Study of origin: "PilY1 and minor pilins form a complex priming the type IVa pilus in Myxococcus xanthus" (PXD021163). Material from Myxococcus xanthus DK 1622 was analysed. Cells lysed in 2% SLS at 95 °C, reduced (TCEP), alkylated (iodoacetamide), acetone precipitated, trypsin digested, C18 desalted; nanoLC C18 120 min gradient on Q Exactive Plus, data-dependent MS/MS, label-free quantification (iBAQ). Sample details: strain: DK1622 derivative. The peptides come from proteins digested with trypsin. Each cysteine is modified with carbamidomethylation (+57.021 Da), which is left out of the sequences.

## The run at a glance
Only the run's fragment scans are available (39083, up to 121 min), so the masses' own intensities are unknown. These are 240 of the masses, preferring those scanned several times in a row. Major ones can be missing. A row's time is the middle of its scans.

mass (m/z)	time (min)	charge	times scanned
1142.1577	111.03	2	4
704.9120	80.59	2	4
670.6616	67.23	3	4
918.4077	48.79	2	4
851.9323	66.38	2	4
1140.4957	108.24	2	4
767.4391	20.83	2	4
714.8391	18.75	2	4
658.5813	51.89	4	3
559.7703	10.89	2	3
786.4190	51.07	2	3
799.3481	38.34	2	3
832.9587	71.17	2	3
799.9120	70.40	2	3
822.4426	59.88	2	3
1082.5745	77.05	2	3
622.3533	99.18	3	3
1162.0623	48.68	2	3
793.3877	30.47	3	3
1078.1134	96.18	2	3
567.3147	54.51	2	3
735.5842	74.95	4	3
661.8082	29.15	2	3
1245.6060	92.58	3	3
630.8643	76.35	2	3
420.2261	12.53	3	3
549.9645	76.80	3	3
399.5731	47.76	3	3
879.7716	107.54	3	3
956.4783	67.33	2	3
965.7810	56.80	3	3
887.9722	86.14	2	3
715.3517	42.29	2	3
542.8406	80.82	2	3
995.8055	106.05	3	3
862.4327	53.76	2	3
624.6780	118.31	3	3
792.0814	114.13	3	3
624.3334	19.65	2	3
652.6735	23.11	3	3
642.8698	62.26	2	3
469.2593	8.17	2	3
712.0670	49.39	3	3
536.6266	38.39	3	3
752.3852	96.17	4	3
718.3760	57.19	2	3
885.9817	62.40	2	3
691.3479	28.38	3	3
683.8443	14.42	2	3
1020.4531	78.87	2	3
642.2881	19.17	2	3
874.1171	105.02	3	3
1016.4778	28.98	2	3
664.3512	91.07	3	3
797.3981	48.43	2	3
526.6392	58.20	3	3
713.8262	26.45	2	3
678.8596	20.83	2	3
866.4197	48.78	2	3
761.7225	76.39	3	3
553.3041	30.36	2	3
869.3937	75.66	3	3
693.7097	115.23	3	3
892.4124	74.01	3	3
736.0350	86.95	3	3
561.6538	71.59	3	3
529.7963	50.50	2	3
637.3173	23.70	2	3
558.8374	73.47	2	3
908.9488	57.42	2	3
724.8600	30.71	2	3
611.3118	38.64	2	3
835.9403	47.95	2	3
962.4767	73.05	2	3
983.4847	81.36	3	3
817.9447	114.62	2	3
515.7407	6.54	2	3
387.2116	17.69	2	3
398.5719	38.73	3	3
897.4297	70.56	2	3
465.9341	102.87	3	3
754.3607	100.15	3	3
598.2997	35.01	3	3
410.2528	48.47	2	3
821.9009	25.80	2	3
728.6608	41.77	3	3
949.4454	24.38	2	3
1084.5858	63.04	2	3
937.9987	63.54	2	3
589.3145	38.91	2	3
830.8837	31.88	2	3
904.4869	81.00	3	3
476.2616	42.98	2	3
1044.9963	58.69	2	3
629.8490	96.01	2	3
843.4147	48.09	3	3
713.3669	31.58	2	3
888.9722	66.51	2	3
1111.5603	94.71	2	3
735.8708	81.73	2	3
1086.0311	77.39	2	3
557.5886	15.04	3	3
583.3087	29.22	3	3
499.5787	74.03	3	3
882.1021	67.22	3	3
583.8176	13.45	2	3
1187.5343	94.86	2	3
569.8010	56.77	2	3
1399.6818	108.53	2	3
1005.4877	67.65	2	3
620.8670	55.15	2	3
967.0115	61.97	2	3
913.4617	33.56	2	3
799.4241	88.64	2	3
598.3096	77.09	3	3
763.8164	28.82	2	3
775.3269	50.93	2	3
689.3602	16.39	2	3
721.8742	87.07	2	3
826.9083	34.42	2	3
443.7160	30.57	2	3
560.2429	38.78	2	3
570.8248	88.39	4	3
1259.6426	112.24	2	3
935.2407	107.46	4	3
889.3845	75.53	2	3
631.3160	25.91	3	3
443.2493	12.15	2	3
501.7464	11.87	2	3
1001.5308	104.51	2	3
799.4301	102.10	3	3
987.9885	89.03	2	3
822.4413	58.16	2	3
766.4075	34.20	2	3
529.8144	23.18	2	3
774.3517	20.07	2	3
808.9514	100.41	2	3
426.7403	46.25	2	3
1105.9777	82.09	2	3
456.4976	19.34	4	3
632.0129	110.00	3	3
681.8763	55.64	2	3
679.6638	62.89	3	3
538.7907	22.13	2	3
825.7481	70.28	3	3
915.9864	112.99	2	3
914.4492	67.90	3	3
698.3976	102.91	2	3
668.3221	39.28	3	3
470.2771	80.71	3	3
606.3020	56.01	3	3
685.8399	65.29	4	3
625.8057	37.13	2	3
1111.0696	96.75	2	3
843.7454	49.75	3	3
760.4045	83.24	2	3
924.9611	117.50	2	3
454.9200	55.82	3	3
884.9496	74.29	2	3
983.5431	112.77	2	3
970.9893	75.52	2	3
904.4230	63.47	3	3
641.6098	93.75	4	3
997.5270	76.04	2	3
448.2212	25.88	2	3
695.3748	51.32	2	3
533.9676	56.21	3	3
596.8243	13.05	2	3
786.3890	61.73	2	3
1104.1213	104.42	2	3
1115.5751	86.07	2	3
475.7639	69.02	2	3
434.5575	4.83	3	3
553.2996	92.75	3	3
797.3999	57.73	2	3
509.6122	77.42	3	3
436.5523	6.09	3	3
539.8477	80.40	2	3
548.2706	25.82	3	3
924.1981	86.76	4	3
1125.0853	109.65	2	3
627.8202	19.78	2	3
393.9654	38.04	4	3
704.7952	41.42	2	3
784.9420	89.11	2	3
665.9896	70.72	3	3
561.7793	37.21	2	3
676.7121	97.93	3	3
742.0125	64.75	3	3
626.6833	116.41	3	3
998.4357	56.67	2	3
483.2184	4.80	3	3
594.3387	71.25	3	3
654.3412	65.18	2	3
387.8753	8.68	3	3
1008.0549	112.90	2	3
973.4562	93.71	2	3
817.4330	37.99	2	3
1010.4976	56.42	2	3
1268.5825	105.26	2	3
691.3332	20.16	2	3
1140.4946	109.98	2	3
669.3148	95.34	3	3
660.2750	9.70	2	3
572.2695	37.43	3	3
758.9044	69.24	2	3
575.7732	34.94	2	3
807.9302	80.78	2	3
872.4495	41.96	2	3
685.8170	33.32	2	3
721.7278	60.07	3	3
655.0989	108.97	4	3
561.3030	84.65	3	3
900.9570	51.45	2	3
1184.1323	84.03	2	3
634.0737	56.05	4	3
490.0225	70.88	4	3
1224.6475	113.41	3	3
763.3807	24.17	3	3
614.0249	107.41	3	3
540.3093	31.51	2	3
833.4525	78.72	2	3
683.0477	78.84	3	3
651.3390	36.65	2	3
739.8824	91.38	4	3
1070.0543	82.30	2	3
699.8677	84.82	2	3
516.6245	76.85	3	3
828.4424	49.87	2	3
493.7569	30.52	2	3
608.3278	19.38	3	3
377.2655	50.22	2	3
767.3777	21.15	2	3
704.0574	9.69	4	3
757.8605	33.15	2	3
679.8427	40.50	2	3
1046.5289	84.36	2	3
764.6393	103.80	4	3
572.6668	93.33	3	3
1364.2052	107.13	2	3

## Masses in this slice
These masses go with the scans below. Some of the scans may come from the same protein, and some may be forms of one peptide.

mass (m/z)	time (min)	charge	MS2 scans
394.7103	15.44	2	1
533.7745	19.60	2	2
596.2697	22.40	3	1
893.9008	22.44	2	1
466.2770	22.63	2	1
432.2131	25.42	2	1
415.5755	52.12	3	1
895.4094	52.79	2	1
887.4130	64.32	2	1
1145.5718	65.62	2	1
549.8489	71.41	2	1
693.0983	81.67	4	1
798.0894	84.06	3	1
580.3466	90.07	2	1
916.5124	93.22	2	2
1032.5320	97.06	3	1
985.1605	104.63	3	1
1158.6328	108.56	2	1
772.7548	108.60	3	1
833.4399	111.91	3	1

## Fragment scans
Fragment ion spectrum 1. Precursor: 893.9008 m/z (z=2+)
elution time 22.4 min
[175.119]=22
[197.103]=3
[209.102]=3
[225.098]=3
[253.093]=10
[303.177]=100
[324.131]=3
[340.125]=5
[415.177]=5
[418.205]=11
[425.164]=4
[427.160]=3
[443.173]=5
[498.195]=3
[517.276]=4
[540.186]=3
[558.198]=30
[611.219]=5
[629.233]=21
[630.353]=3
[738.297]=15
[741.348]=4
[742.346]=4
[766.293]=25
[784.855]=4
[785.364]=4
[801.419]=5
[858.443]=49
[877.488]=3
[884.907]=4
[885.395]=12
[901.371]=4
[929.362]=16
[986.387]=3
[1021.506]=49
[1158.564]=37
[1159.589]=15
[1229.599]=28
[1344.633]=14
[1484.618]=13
Ranking: {"MSSHDAHYGGNLVDGAR": "99%"}
Peak assignments: 175.119 y1 | 197.103 int. SH-CO | 209.102 int. AH | 225.098 int. SH | 253.093 int. HD | 303.177 y3 | 324.131 int. HDA | 340.125 int. SHD | 415.177 a4 | 418.205 y4 | 425.164 b4-H2O | 427.160 int. SSHD | 443.173 b4 | 517.276 y5 | 540.186 b5-H2O | 558.198 b5 | 611.219 b6-H2O | 629.233 b6 | 630.353 y6 | 738.297 a7 | 741.348 y14²⁺ | 766.293 b7 | 784.855 y15²⁺ | 801.419 y8 | 858.443 y9 | 884.907 precursor-H2O²⁺ | 885.395 precursor-NH3²⁺ | 929.362 b8 | 986.387 b9 | 1021.506 y10 | 1158.564 y11 | 1229.599 y12 | 1344.633 y13 | 1484.618 b14

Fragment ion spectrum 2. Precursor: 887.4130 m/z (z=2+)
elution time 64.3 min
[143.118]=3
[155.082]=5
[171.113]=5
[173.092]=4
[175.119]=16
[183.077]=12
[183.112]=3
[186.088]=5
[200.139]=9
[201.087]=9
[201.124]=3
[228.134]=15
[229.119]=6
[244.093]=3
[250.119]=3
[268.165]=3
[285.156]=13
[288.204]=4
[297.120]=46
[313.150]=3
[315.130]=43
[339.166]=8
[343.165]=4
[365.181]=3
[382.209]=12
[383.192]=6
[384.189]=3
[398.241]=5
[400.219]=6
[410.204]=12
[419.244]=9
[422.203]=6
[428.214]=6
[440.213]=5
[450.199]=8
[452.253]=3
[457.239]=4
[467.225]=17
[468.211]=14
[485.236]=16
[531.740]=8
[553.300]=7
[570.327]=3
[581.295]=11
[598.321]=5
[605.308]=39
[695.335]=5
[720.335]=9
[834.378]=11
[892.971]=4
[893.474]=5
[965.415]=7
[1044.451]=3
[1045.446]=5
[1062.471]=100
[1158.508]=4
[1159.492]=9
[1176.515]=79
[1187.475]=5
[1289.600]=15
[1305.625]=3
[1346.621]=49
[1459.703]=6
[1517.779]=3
Ranking: {"EANLGINPMNDGEMIR": "99%"}
Peak assignments: 143.118 int. LG-CO | 171.113 int. LG | 173.092 a2 | 175.119 y1 | 183.077 b2-H2O | 186.088 int. AN | 200.139 int. NL-CO | 201.087 b2 | 228.134 int. NL | 285.156 int. NLG | 288.204 y2 | 297.120 b3-H2O | 315.130 b3 | 382.209 int. GINP | 398.241 int. NLGI | 400.219 a4 | 410.204 b4-H2O | 419.244 y3 | 428.214 b4 | 457.239 a5 | 467.225 b5-H2O | 468.211 b5-NH3 | 485.236 b5 | 531.740 y9²⁺ | 570.327 a6 | 581.295 b6-NH3 | 598.321 b6 | 605.308 y5 | 695.335 b7-NH3 | 720.335 y6 | 834.378 y7 | 965.415 y8 | 1044.451 y9-H2O | 1045.446 y9-NH3 | 1062.471 y9 | 1158.508 y10-H2O | 1159.492 y10-NH3 | 1176.515 y10 | 1289.600 y11 | 1346.621 y12 | 1459.703 y13

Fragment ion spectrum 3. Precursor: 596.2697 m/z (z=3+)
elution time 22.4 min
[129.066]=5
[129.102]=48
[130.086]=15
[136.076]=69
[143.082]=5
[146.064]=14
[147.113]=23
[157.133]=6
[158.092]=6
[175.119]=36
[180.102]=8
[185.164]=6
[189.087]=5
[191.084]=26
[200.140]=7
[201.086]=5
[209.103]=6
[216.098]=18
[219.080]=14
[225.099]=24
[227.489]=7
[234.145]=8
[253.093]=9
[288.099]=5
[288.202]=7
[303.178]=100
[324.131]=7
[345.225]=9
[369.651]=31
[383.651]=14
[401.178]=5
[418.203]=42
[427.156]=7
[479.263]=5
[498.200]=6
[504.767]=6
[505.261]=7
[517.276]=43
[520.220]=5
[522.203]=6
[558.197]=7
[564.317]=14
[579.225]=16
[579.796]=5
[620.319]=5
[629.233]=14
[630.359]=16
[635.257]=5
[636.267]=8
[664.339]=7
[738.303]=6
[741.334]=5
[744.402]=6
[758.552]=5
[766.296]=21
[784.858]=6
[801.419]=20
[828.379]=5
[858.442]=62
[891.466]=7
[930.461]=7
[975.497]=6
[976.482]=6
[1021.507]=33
The same neutral mass as scan 1, at another charge and at about the same time. Recurring here: that scan's y3, y4, y5, y6, y8, y9, y10 and y15²⁺.
Ranking: {"MSSHDAHYGGNLVDGAR": "99%"}
Peak assignments: 129.066 int. GA | 136.076 imm Y | 158.092 y1-NH3 | 175.119 y1 | 191.084 a2 | 209.103 int. AH | 219.080 b2 | 225.099 int. SH | 253.093 int. HD | 288.099 b3-H2O | 303.178 y3 | 324.131 int. HDA | 383.651 b7²⁺ | 401.178 y4-NH3 | 418.203 y4 | 427.156 int. SSHD | 517.276 y5 | 522.203 b10²⁺ | 558.197 b5 | 579.225 b11²⁺ | 629.233 b6 | 630.359 y6 | 738.303 a7 | 744.402 y7 | 766.296 b7 | 784.858 y15²⁺ | 801.419 y8 | 828.379 y16²⁺ | 858.442 y9 | 1021.507 y10

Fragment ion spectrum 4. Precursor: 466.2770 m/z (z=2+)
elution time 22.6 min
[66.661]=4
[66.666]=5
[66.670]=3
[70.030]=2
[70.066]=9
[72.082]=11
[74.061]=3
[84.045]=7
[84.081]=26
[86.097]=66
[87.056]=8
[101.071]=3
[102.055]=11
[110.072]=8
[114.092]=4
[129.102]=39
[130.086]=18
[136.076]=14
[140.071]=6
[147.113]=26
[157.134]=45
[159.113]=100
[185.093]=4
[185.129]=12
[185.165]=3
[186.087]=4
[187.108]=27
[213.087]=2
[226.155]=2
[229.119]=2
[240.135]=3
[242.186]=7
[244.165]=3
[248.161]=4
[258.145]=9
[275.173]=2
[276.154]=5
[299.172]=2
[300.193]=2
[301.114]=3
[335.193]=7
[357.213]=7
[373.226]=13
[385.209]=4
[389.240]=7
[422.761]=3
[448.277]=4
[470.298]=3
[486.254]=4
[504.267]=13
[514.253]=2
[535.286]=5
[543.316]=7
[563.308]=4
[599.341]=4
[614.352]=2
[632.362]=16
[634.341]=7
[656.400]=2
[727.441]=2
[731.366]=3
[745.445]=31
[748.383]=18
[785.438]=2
Ranking: {"SVLKDIEK": "99%"}
Peak assignments: 72.082 imm V | 84.045 imm E-H2O | 84.081 imm K-NH3 | 86.097 imm L/I | 102.055 imm E | 129.102 y1-H2O | 130.086 y1-NH3 | 147.113 y1 | 159.113 a2 | 187.108 b2 | 229.119 int. DI | 242.186 int. LK | 258.145 y2-H2O | 276.154 y2 | 300.193 b3 | 357.213 int. LKD | 373.226 y6²⁺ | 389.240 y3 | 422.761 y7²⁺ | 470.298 int. LKDI | 486.254 y4-H2O | 504.267 y4 | 543.316 b5 | 614.352 y5-H2O | 632.362 y5 | 656.400 b6 | 727.441 y6-H2O | 745.445 y6 | 785.438 b7
Likely interfering peptide: ALNADLSTK, charge 2, m/z 466.76; its peaks: 185.129 b2 | 248.161 y2 | 299.172 b3 | 335.193 y3 | 448.277 y4 | 563.308 y5 | 634.341 y6 | 748.383 y7

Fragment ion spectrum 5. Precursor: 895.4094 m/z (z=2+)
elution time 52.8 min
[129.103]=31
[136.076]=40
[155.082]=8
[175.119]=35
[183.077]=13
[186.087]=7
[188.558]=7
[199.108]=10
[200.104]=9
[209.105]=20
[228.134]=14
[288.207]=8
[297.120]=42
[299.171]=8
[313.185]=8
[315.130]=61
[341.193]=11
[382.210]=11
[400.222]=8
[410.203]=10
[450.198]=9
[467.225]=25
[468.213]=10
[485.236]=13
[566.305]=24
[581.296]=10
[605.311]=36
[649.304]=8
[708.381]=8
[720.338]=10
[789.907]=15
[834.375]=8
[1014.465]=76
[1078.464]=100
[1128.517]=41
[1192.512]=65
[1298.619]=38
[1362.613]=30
Compared with scan 2, this peptide measures about 15.99 Da heavier. Shared peaks include that scan's b3, b5, y1, y2, y5, y6 and y7. Shifted by that mass: scan 2's y9 to 1078.464, y10 to 1192.512, y12 to 1362.613.
Ranking: {"EANLGINPM[Oxidation]NDGEMIR": "90%"}
Peak assignments: 175.119 y1 | 183.077 b2-H2O | 186.087 int. AN | 228.134 int. NL | 288.207 y2 | 297.120 b3-H2O | 299.171 int. ANL | 315.130 b3 | 382.210 int. GINP | 410.203 b4-H2O | 467.225 b5-H2O | 468.213 b5-NH3 | 485.236 b5 | 581.296 b6-NH3 | 605.311 y5 | 720.338 y6 | 834.375 y7 | 1014.465 y9-CH4SO | 1078.464 y9 | 1128.517 y10-CH4SO | 1192.512 y10 | 1298.619 y12-CH4SO | 1362.613 y12

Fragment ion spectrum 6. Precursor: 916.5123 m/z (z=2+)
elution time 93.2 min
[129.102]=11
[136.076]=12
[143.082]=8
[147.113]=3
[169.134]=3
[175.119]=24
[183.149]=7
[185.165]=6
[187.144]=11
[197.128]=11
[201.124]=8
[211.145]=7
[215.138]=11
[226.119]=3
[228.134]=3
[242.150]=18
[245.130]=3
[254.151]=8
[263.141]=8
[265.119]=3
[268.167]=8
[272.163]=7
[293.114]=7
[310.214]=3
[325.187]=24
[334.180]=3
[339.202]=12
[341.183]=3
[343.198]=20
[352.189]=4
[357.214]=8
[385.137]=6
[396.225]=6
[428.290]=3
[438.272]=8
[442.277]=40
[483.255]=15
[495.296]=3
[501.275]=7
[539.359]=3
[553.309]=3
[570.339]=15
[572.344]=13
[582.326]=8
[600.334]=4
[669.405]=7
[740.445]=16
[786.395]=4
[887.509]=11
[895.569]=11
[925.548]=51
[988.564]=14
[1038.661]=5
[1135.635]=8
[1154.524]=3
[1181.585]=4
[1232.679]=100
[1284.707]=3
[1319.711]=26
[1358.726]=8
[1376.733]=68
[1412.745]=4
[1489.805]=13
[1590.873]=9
Ranking: {"AAVTLGSPFTFAVQPGLR": "99%"}
Peak assignments: 143.082 b2 | 175.119 y1 | 187.144 int. TL-CO | 197.128 int. TL-H2O | 201.124 int. VT | 215.138 int. TL | 226.119 int. QP | 228.134 int. VQ | 242.150 b3 | 245.130 int. PF | 254.151 int. AVT-H2O | 268.167 int. PGL | 272.163 int. AVT | 325.187 b4-H2O | 343.198 b4 | 396.225 int. AVQP | 438.272 b5-H2O | 442.277 y4 | 495.296 b6-H2O | 553.309 y5-NH3 | 570.339 y5 | 572.344 a7 | 582.326 b7-H2O | 600.334 b7 | 669.405 y6 | 740.445 y7 | 887.509 y8 | 988.564 y9 | 1135.635 y10 | 1232.679 y11 | 1319.711 y12 | 1358.726 y13-H2O | 1376.733 y13 | 1489.805 y14 | 1590.873 y15

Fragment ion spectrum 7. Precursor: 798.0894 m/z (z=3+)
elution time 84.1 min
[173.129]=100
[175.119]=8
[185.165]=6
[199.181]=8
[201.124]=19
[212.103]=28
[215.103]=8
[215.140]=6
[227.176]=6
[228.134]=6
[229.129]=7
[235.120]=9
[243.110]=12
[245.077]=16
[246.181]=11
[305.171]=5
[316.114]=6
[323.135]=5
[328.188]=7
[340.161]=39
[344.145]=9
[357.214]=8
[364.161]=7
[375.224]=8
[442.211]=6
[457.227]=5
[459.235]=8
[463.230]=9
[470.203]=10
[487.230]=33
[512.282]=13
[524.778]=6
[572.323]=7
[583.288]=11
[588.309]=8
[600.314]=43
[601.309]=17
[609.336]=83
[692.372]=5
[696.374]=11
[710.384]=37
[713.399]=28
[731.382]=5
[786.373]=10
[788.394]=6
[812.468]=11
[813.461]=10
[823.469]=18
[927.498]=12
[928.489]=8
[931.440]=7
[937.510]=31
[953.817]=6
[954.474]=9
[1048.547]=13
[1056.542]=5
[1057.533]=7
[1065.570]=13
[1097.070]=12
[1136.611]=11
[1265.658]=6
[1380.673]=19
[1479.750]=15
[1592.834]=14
Ranking: {"SLPNQFIIVDEAQNLTPHEVK": "99%"}
Peak assignments: 173.129 a2 | 199.181 int. II-CO | 201.124 b2 | 212.103 int. PN | 215.103 int. VD | 215.140 int. LT | 227.176 int. II | 228.134 int. NL | 235.120 int. PH | 243.110 int. NQ | 245.077 int. DE | 246.181 y2 | 305.171 y5²⁺ | 316.114 int. DEA | 328.188 int. IVD | 340.161 int. PNQ | 344.145 int. VDE | 357.214 y3-H2O | 364.161 int. PHE | 375.224 y3 | 457.227 int. IVDE | 463.230 int. PHEV | 487.230 int. PNQF | 512.282 y4 | 524.778 y9-NH3²⁺ | 600.314 int. PNQFI | 609.336 y5 | 692.372 y6-H2O | 710.384 y6 | 713.399 int. PNQFII | 731.382 y19³⁺ | 823.469 y7 | 937.510 y8 | 1048.547 y9-NH3 | 1065.570 y9 | 1136.611 y10 | 1265.658 y11 | 1380.673 y12 | 1479.750 y13 | 1592.834 y14

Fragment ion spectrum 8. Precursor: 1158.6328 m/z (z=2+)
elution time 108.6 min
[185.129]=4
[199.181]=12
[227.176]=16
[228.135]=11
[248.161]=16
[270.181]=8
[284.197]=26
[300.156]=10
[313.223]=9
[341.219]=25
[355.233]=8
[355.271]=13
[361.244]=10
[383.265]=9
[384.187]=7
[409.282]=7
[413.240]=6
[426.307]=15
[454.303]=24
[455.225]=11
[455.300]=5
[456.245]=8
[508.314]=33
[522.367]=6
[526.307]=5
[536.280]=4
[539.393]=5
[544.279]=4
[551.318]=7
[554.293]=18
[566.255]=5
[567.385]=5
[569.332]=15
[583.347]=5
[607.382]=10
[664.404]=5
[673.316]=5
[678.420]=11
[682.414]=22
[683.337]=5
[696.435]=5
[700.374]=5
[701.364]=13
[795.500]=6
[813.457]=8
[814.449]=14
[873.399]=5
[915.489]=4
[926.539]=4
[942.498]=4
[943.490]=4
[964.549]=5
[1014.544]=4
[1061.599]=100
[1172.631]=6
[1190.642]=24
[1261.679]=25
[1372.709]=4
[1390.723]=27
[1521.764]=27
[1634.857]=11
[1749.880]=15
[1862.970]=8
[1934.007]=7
Ranking: {"ILGVALDLMEAEPGTQAVFITK": "99%"}
Peak assignments: 185.129 int. AL | 199.181 a2 | 227.176 b2 | 228.135 int. GVA | 248.161 y2 | 270.181 int. LGV | 284.197 b3 | 300.156 int. ALD | 341.219 int. LGVA | 355.271 a4 | 361.244 y3 | 383.265 b4 | 384.187 int. PGTQ | 413.240 int. ALDL | 426.307 a5 | 454.303 b5 | 455.225 int. PGTQA | 508.314 y4 | 539.393 a6 | 554.293 int. PGTQAV | 567.385 b6 | 607.382 y5 | 664.404 b7-H2O | 678.420 y6 | 682.414 b7 | 795.500 b8 | 926.539 b9 | 964.549 y9 | 1061.599 y10 | 1172.631 y11-H2O | 1190.642 y11 | 1261.679 y12 | 1372.709 y13-H2O | 1390.723 y13 | 1521.764 y14 | 1634.857 y15 | 1749.880 y16 | 1862.970 y17 | 1934.007 y18

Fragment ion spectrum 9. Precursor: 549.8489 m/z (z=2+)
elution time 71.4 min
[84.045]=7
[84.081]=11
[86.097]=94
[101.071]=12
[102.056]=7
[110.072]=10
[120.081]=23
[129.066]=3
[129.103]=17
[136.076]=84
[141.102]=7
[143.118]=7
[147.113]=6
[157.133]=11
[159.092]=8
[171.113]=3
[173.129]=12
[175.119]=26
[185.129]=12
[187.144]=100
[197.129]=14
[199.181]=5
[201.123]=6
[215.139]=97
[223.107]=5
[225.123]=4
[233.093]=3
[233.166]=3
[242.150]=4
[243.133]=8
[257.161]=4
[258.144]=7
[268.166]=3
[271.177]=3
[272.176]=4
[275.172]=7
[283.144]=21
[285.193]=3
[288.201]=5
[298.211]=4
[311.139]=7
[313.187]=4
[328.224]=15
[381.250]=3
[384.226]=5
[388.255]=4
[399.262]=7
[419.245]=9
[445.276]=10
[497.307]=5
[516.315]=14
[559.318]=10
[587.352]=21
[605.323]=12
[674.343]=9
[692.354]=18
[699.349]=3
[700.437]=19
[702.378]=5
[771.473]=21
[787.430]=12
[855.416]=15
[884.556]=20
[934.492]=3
Ranking: {"TLLAIAAGLQK": "99%"}
Peak assignments: 84.045 imm Q-NH3 | 84.081 imm K-NH3 | 86.097 imm L/I | 101.071 imm Q | 129.066 int. AG | 129.103 y1-H2O | 143.118 int. GL-CO | 147.113 y1 | 157.133 int. LA-CO | 171.113 int. GL | 185.129 int. LA | 187.144 a2 | 197.129 b2-H2O | 215.139 b2 | 242.150 int. LQ | 257.161 y2-H2O | 258.144 y2-NH3 | 275.172 y2 | 298.211 int. LLA | 313.187 int. IAAG | 328.224 b3 | 381.250 b4-H2O | 388.255 y3 | 399.262 b4 | 445.276 y4 | 516.315 y5 | 587.352 y6 | 700.437 y7 | 771.473 y8 | 884.556 y9

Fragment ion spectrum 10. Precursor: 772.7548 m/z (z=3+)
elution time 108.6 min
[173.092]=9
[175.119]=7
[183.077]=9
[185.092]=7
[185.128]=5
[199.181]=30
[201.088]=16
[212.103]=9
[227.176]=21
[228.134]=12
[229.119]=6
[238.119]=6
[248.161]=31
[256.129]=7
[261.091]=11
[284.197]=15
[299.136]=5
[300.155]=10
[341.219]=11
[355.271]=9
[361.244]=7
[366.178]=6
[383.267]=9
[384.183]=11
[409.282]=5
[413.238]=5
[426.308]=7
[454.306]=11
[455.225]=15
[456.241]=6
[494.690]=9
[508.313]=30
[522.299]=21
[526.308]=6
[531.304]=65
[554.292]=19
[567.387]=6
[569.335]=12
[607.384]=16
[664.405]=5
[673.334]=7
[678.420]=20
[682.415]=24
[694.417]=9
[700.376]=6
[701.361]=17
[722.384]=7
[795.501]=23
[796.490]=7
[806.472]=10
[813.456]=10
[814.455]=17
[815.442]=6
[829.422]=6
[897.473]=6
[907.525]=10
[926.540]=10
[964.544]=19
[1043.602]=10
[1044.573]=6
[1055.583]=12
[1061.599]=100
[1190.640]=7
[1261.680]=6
Same neutral mass as scan 8, in a different charge state and at about the same time. Shared peaks include scan 8's y3, y4, y5, y6, y9, y10, y11 and y12.
Ranking: {"ILGVALDLMEAEPGTQAVFITK": "99%"}
Peak assignments: 173.092 int. EA-CO | 183.077 int. EA-H2O | 185.128 int. AL | 199.181 a2 | 201.088 int. EA | 227.176 b2 | 228.134 int. GVA | 229.119 int. LD | 238.119 int. PGT-H2O | 248.161 y2 | 256.129 int. PGT | 261.091 int. ME | 284.197 b3 | 300.155 int. ALD | 341.219 int. LGVA | 355.271 a4 | 361.244 y3 | 383.267 b4 | 413.238 int. ALDL | 426.308 a5 | 454.306 b5 | 455.225 int. PGTQA | 508.313 y4 | 522.299 y10-H2O²⁺ | 531.304 y10²⁺ | 554.292 int. PGTQAV | 567.387 b6 | 607.384 y5 | 664.405 b7-H2O | 678.420 y6 | 682.415 b7 | 795.501 b8 | 806.472 y7 | 907.525 y8 | 926.540 b9 | 964.544 y9 | 1044.573 y10-NH3 | 1055.583 b10 | 1061.599 y10 | 1190.640 y11 | 1261.680 y12

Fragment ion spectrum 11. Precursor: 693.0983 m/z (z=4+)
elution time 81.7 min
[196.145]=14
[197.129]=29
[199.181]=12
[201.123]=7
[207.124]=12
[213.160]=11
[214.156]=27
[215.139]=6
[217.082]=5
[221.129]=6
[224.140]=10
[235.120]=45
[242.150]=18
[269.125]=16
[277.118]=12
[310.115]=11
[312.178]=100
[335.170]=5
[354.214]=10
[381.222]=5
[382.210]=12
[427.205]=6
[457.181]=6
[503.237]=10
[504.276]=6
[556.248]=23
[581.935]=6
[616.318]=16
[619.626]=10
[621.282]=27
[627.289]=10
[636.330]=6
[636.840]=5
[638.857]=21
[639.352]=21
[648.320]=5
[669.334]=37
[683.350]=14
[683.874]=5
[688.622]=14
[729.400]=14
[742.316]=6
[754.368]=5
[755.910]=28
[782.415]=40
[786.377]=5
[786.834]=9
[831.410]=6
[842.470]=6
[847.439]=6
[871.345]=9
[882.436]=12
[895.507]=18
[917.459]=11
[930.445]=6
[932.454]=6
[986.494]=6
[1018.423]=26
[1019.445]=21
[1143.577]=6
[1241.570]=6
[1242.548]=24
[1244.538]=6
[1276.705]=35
Ranking: {"QLFEDGLFHGDPHPGNLLLLEDHR": "90%"}
Peak assignments: 207.124 int. PH-CO | 214.156 a2 | 224.140 b2-H2O | 235.120 int. PH | 242.150 b2 | 269.125 int. PGN | 277.118 int. FE | 310.115 int. HGD | 312.178 y2 | 335.170 y5²⁺ | 382.210 int. PGNL | 427.205 y3 | 457.181 int. FHGD | 503.237 int. PHPGN | 504.276 y13³⁺ | 556.248 y4 | 616.318 int. PHPGNL | 621.282 b11-H2O²⁺ | 638.857 y11²⁺ | 639.352 y11²⁺ M+1 | 669.334 y5 | 755.910 y13²⁺ | 782.415 y6 | 895.507 y7 | 932.454 b8-H2O | 1241.570 b11-H2O | 1242.548 b11-NH3 | 1276.705 y11

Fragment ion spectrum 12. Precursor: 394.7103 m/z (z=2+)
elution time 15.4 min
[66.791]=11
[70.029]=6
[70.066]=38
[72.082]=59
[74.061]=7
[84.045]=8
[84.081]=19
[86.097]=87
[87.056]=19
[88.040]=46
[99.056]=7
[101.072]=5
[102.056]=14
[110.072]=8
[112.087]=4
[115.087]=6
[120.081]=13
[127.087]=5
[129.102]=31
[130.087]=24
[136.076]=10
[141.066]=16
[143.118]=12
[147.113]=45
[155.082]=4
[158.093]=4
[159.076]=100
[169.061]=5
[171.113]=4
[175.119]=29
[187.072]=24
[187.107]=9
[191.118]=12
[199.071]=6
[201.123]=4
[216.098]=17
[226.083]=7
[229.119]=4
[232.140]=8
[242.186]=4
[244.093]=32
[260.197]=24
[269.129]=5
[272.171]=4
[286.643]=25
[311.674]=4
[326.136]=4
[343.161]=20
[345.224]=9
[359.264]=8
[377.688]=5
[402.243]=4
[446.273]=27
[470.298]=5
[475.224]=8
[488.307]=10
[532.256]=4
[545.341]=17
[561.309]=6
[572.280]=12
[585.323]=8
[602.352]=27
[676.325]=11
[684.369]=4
Ranking: {"DANEVLK": "99%"}
Peak assignments: 72.082 imm V | 84.045 imm E-H2O | 84.081 imm K-NH3 | 86.097 imm L/I | 87.056 imm N | 88.040 a1 | 102.056 imm E | 129.102 y1-H2O | 130.087 y1-NH3 | 147.113 y1 | 159.076 a2 | 169.061 b2-H2O | 187.072 b2 | 201.123 int. EV-CO | 216.098 int. NE-CO | 226.083 int. NE-H2O | 229.119 int. EV | 242.186 y2-H2O | 244.093 int. NE | 260.197 y2 | 343.161 int. NEV | 359.264 y3 | 470.298 y4-H2O | 488.307 y4 | 585.323 y5-NH3 | 602.352 y5

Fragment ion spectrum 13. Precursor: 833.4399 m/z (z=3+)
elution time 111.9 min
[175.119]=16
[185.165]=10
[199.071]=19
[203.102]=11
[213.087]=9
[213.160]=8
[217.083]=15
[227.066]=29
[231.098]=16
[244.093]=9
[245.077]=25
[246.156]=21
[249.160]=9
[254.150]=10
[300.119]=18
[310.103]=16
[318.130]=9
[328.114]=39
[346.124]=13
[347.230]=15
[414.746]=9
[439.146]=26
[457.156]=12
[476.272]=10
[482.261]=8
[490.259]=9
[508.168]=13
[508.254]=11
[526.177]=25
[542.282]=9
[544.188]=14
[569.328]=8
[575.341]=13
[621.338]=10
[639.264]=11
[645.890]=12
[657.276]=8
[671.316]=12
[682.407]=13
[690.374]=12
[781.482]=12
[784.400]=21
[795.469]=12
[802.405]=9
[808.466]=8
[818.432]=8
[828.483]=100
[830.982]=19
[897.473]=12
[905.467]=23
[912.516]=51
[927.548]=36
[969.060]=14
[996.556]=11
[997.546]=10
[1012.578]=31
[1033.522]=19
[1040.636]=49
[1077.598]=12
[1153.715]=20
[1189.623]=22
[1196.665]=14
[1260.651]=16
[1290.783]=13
Ranking: unassigned
Several fragments fit a peptide of similar m/z: VLDGAILVLCSVAGVQSQSITVDR, charge 3, m/z 834.12; its peaks: 175.119 y1 | 213.160 b2 | 490.259 y4 | 569.328 b6 | 690.374 y6 | 781.482 b8 | 818.432 y7 | 905.467 y8 | 1033.522 y9 | 1189.623 y11 | 1260.651 y12

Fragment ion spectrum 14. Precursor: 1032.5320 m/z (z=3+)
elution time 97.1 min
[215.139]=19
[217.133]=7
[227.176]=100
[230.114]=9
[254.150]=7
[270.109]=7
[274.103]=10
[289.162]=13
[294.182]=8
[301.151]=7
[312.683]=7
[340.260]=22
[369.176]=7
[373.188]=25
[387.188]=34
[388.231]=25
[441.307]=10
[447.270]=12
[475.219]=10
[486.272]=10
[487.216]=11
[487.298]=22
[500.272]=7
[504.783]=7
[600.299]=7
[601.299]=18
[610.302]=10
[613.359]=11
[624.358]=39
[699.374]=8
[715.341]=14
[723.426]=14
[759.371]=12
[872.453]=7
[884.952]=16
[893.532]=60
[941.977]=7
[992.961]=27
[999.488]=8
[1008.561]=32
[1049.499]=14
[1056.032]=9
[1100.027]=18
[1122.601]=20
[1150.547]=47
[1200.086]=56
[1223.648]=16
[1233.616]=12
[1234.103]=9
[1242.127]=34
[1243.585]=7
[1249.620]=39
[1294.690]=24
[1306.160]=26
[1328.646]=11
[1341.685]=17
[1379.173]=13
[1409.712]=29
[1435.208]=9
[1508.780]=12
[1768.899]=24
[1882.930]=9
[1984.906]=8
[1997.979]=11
Ranking: {"IILTGDPFQIDNPYVDATNN[Deamidated]GLVHVVNR": "99%"}
Peak assignments: 215.139 int. LT | 227.176 b2 | 270.109 int. GDP | 274.103 int. TGD | 289.162 y2 | 312.683 y5²⁺ | 340.260 b3 | 373.188 int. PFQ | 387.188 int. LTGD | 388.231 y3 | 441.307 b4 | 447.270 y8²⁺ | 475.219 int. PYVD | 486.272 int. PFQI | 487.298 y4 | 504.783 y9²⁺ | 601.299 int. PFQID | 613.359 b6 | 624.358 y5 | 715.341 int. PFQIDN | 723.426 y6 | 884.952 y16²⁺ | 893.532 y8 | 941.977 y17²⁺ | 999.488 y18²⁺ | 1008.561 y9 | 1056.032 y19²⁺ | 1122.601 y10 | 1223.648 y11 | 1233.616 y22-NH3²⁺ | 1242.127 y22²⁺ | 1294.690 y12 | 1409.712 y13 | 1435.208 y26²⁺ | 1508.780 y14 | 1768.899 y16 | 1882.930 y17 | 1997.979 y18

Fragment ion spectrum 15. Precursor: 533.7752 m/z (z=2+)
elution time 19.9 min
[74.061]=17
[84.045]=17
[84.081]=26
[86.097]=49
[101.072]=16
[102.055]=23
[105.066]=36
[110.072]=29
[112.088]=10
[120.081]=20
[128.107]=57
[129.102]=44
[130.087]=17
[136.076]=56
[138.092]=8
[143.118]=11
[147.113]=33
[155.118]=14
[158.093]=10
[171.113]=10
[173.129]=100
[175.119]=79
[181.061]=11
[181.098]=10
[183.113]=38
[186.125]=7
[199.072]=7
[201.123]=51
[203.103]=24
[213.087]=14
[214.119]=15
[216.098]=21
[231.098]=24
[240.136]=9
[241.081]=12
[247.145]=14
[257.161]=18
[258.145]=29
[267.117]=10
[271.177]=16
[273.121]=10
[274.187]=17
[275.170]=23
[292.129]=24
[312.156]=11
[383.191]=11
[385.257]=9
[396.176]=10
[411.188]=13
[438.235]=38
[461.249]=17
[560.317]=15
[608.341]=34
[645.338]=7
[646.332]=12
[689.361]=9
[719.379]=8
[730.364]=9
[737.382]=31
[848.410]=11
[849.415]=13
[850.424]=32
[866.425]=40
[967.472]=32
Ranking: {"VTEEGLYQK": "99%"}
Peak assignments: 74.061 imm T | 84.045 imm E-H2O | 84.081 imm K-NH3 | 86.097 imm L/I | 101.072 imm Q | 102.055 imm E | 129.102 y1-H2O | 130.087 y1-NH3 | 136.076 imm Y | 143.118 int. GL-CO | 147.113 y1 | 171.113 int. GL | 173.129 a2 | 183.113 b2-H2O | 201.123 b2 | 203.103 int. TE-CO | 213.087 int. TE-H2O | 231.098 int. TE | 257.161 y2-H2O | 258.145 y2-NH3 | 275.170 y2 | 292.129 int. YQ | 312.156 b3-H2O | 438.235 y3 | 608.341 y5 | 719.379 y6-H2O | 737.382 y6 | 848.410 y7-H2O | 866.425 y7 | 967.472 y8

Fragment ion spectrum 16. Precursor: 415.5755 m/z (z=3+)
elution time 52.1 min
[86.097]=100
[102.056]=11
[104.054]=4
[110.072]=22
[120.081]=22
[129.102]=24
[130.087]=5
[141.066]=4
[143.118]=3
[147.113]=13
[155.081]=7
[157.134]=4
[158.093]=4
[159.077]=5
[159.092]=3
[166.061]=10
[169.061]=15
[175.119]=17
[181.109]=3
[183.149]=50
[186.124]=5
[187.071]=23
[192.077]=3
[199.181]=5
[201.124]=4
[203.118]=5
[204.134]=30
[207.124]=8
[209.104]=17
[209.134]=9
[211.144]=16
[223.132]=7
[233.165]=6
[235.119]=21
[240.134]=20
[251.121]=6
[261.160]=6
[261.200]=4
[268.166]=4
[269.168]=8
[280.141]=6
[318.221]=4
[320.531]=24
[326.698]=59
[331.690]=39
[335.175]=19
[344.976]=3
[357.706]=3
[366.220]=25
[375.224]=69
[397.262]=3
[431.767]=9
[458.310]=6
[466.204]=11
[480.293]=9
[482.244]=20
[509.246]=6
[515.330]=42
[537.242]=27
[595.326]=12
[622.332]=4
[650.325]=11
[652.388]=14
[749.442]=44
Ranking: {"EGVPLPHGGLLR": "99%"}
Peak assignments: 86.097 imm L/I | 102.056 a1 | 110.072 imm H | 158.093 y1-NH3 | 159.077 a2 | 169.061 b2-H2O | 175.119 y1 | 183.149 int. PL-CO | 187.071 b2 | 207.124 int. PH-CO | 211.144 int. PL | 235.119 int. PH | 320.531 y9³⁺ | 326.698 y6²⁺ | 375.224 y7²⁺ | 431.767 y8²⁺ | 458.310 y4 | 480.293 y9²⁺ | 515.330 y5 | 652.388 y6 | 749.442 y7
Likely interfering peptide: AHAGEALLFMGK, charge 3, m/z 415.55; its peaks: 147.113 y1 | 204.134 y2 | 209.104 b2 | 280.141 b3 | 335.175 y3 | 466.204 b5 | 482.244 y4 | 537.242 b6 | 595.326 y5 | 650.325 b7

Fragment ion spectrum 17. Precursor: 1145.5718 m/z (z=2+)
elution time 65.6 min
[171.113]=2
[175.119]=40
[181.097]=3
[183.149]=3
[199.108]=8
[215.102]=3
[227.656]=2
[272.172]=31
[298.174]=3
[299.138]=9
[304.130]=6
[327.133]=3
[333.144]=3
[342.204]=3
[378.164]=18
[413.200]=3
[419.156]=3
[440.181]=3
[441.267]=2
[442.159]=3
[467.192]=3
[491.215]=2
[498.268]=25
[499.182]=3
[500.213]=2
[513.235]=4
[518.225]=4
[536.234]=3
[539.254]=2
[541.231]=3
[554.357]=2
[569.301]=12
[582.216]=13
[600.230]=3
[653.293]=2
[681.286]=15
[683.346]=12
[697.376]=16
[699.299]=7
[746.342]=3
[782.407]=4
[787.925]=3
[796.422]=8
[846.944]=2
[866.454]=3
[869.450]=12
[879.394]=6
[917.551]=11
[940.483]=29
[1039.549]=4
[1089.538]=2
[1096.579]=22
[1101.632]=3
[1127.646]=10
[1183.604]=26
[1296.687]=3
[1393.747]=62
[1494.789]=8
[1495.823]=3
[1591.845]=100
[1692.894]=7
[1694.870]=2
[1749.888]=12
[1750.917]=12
Ranking: {"VDYYGTPTPLSGVASVNAPEPR": "99%"}
Peak assignments: 171.113 int. VA | 175.119 y1 | 181.097 int. TP-H2O | 199.108 int. TP | 215.102 b2 | 272.172 y2 | 298.174 int. PLS | 299.138 int. YY-CO | 327.133 int. YY | 378.164 b3 | 442.159 int. DYY | 498.268 y4 | 499.182 int. DYYG | 513.235 a4 | 541.231 b4 | 569.301 y5 | 681.286 b6-H2O | 683.346 y6 | 697.376 y14²⁺ | 699.299 b6 | 782.407 y7 | 796.422 y16²⁺ | 846.944 y17²⁺ | 866.454 y18-H2O²⁺ | 869.450 y8 | 879.394 b8-H2O | 940.483 y9 | 1039.549 y10 | 1089.538 b10-H2O | 1096.579 y11 | 1183.604 y12 | 1296.687 y13 | 1393.747 y14 | 1494.789 y15 | 1591.845 y16 | 1692.894 y17 | 1749.888 y18

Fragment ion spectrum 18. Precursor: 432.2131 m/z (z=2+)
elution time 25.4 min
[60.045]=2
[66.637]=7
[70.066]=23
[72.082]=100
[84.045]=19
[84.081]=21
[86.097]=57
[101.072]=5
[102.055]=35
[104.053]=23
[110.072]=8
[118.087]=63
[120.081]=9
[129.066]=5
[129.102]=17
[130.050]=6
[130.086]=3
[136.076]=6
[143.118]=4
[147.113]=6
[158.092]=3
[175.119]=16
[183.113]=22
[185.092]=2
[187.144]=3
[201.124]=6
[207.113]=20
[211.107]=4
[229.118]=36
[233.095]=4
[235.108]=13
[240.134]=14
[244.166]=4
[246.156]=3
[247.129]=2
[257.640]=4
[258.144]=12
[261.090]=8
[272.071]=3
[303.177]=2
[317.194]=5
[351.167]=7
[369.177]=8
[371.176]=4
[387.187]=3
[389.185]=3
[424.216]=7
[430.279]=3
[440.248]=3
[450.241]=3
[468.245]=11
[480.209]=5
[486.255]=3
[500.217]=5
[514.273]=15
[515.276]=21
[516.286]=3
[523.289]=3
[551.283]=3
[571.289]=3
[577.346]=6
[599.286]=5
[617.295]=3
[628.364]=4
Ranking: {"EKEVMEV": "98%"}
Peak assignments: 72.082 imm V | 84.045 imm E-H2O | 84.081 imm K-NH3 | 102.055 a1 | 104.053 imm M | 118.087 y1 | 229.118 y2-H2O | 233.095 int. ME-CO | 240.134 b2-H2O | 247.129 y2 | 258.144 b2 | 261.090 int. ME | 369.177 b3-H2O | 387.187 b3 | 468.245 b4-H2O | 486.255 b4 | 599.286 b5-H2O | 617.295 b5

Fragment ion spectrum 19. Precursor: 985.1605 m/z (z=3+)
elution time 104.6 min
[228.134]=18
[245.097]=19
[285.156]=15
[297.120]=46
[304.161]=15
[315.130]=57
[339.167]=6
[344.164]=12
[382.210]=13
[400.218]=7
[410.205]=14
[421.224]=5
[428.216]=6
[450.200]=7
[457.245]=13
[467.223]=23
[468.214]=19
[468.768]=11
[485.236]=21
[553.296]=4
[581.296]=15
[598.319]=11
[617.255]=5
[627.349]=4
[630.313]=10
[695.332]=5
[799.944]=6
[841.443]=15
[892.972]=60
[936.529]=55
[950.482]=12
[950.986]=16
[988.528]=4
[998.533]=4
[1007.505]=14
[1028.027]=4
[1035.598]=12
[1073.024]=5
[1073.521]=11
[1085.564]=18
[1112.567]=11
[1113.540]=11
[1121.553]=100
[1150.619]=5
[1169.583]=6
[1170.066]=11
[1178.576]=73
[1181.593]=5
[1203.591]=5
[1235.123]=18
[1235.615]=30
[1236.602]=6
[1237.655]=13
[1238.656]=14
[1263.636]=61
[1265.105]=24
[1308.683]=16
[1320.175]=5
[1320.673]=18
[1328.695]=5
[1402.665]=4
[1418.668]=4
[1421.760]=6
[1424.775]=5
Against scan 2, the neutral mass is about 1179.65 Da heavier. Recurring here: scan 2's b3, b4, b5 and b6. Moved by the same mass, divided by the ion's charge: scan 2's y9²⁺ to 1121.553 (y19²⁺ here).
Ranking: {"EANLGINPMNDGEMIRLPFPPLTEER": "99%"}
Peak assignments: 228.134 int. NL | 285.156 int. NLG | 297.120 b3-H2O | 304.161 y2 | 315.130 b3 | 382.210 int. GINP | 400.218 a4 | 410.205 b4-H2O | 421.224 y7²⁺ | 428.216 b4 | 467.223 b5-H2O | 468.214 b5-NH3 | 485.236 b5 | 581.296 b6-NH3 | 598.319 b6 | 630.313 y5-NH3 | 695.332 b7-NH3 | 799.944 y13²⁺ | 841.443 y7 | 892.972 y15²⁺ | 950.482 y16²⁺ | 950.986 y16²⁺ M+1 | 1007.505 y17²⁺ | 1073.024 y18²⁺ | 1073.521 y18²⁺ M+1 | 1085.564 y9 | 1112.567 y19-H2O²⁺ | 1121.553 y19²⁺ | 1169.583 y20-H2O²⁺ | 1170.066 y20-NH3²⁺ | 1178.576 y20²⁺ | 1235.123 y21²⁺ | 1235.615 y21²⁺ M+1 | 1263.636 y22²⁺ | 1320.175 y23²⁺

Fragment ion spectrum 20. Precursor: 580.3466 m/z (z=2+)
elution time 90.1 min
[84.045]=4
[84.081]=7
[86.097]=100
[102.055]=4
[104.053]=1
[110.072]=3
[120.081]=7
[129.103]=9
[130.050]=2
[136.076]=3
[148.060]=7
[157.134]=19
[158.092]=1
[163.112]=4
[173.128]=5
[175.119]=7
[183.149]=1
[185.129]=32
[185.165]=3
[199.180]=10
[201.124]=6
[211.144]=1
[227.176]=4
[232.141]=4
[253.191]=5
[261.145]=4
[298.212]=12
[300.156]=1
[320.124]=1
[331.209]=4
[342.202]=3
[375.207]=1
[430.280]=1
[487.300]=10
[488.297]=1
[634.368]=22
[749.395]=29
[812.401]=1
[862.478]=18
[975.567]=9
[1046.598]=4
Ranking: {"LALLDFGVVGR": "99%"}
Peak assignments: 86.097 imm L/I | 120.081 imm F | 157.134 a2 | 158.092 y1-NH3 | 175.119 y1 | 185.129 b2 | 199.180 int. LL-CO | 227.176 int. LL | 232.141 y2 | 298.212 b3 | 320.124 int. DFG | 331.209 y3 | 342.202 int. LLD | 430.280 y4 | 487.300 y5 | 634.368 y6 | 749.395 y7 | 862.478 y8 | 975.567 y9 | 1046.598 y10

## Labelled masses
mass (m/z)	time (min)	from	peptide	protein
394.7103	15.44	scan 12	DANEVLK	frr
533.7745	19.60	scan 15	VTEEGLYQK	PhoH family protein (Q1D7I4)
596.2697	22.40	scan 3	MSSHDAHYGGNLVDGAR	Beta-alanyl-CoA:ammonia lyase (Q1D465)
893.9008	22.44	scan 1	MSSHDAHYGGNLVDGAR	Beta-alanyl-CoA:ammonia lyase (Q1D465)
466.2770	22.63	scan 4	SVLKDIEK	frr
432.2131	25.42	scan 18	EKEVMEV	frr
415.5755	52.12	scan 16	EGVPLPHGGLLR	PhoH family protein (Q1D7I4)
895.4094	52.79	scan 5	EANLGINPM[Oxidation]NDGEMIR	frr
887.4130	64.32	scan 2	EANLGINPMNDGEMIR	frr
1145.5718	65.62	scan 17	VDYYGTPTPLSGVASVNAPEPR	frr
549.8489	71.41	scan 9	TLLAIAAGLQK	PhoH family protein (Q1D7I4)
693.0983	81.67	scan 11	QLFEDGLFHGDPHPGNLLLLEDHR	ABC1 domain protein (Q1D5J4)
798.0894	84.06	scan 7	SLPNQFIIVDEAQNLTPHEVK	PhoH family protein (Q1D7I4)
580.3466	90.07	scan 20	LALLDFGVVGR	ABC1 domain protein (Q1D5J4)
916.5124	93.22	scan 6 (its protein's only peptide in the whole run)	AAVTLGSPFTFAVQPGLR	Hydrolase, alpha/beta fold family (Q1DF33) (rests on one peptide)
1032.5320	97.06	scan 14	IILTGDPFQIDNPYVDATNN[Deamidated]GLVHVVNR	PhoH family protein (Q1D7I4)
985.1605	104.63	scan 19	EANLGINPMNDGEMIRLPFPPLTEER	frr
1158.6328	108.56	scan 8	ILGVALDLMEAEPGTQAVFITK	PhoH family protein (Q1D7I4)
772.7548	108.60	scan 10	ILGVALDLMEAEPGTQAVFITK	PhoH family protein (Q1D7I4)
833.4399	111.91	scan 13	unlabelled	-

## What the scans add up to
- Scans 2, 4, 5, 12, 17, 18 and 19: 6 peptides of Ribosome-recycling factor (frr, Q1D1I2). These scans cover residues 42-63, 73-80, 84-109, 134-140 and 179-185 of its 185 residues.
- Scans 7, 8, 9, 10, 14, 15 and 16: 6 peptides of PhoH family protein (MXAN_3188, Q1D7I4). These scans cover residues 69-80, 102-123, 259-278, 352-372 and 384-411 of its 439 residues.
- Scans 11 and 20: 2 peptides of ABC1 domain protein (MXAN_3899, Q1D5J4). These scans cover residues 271-305 of its 563 residues.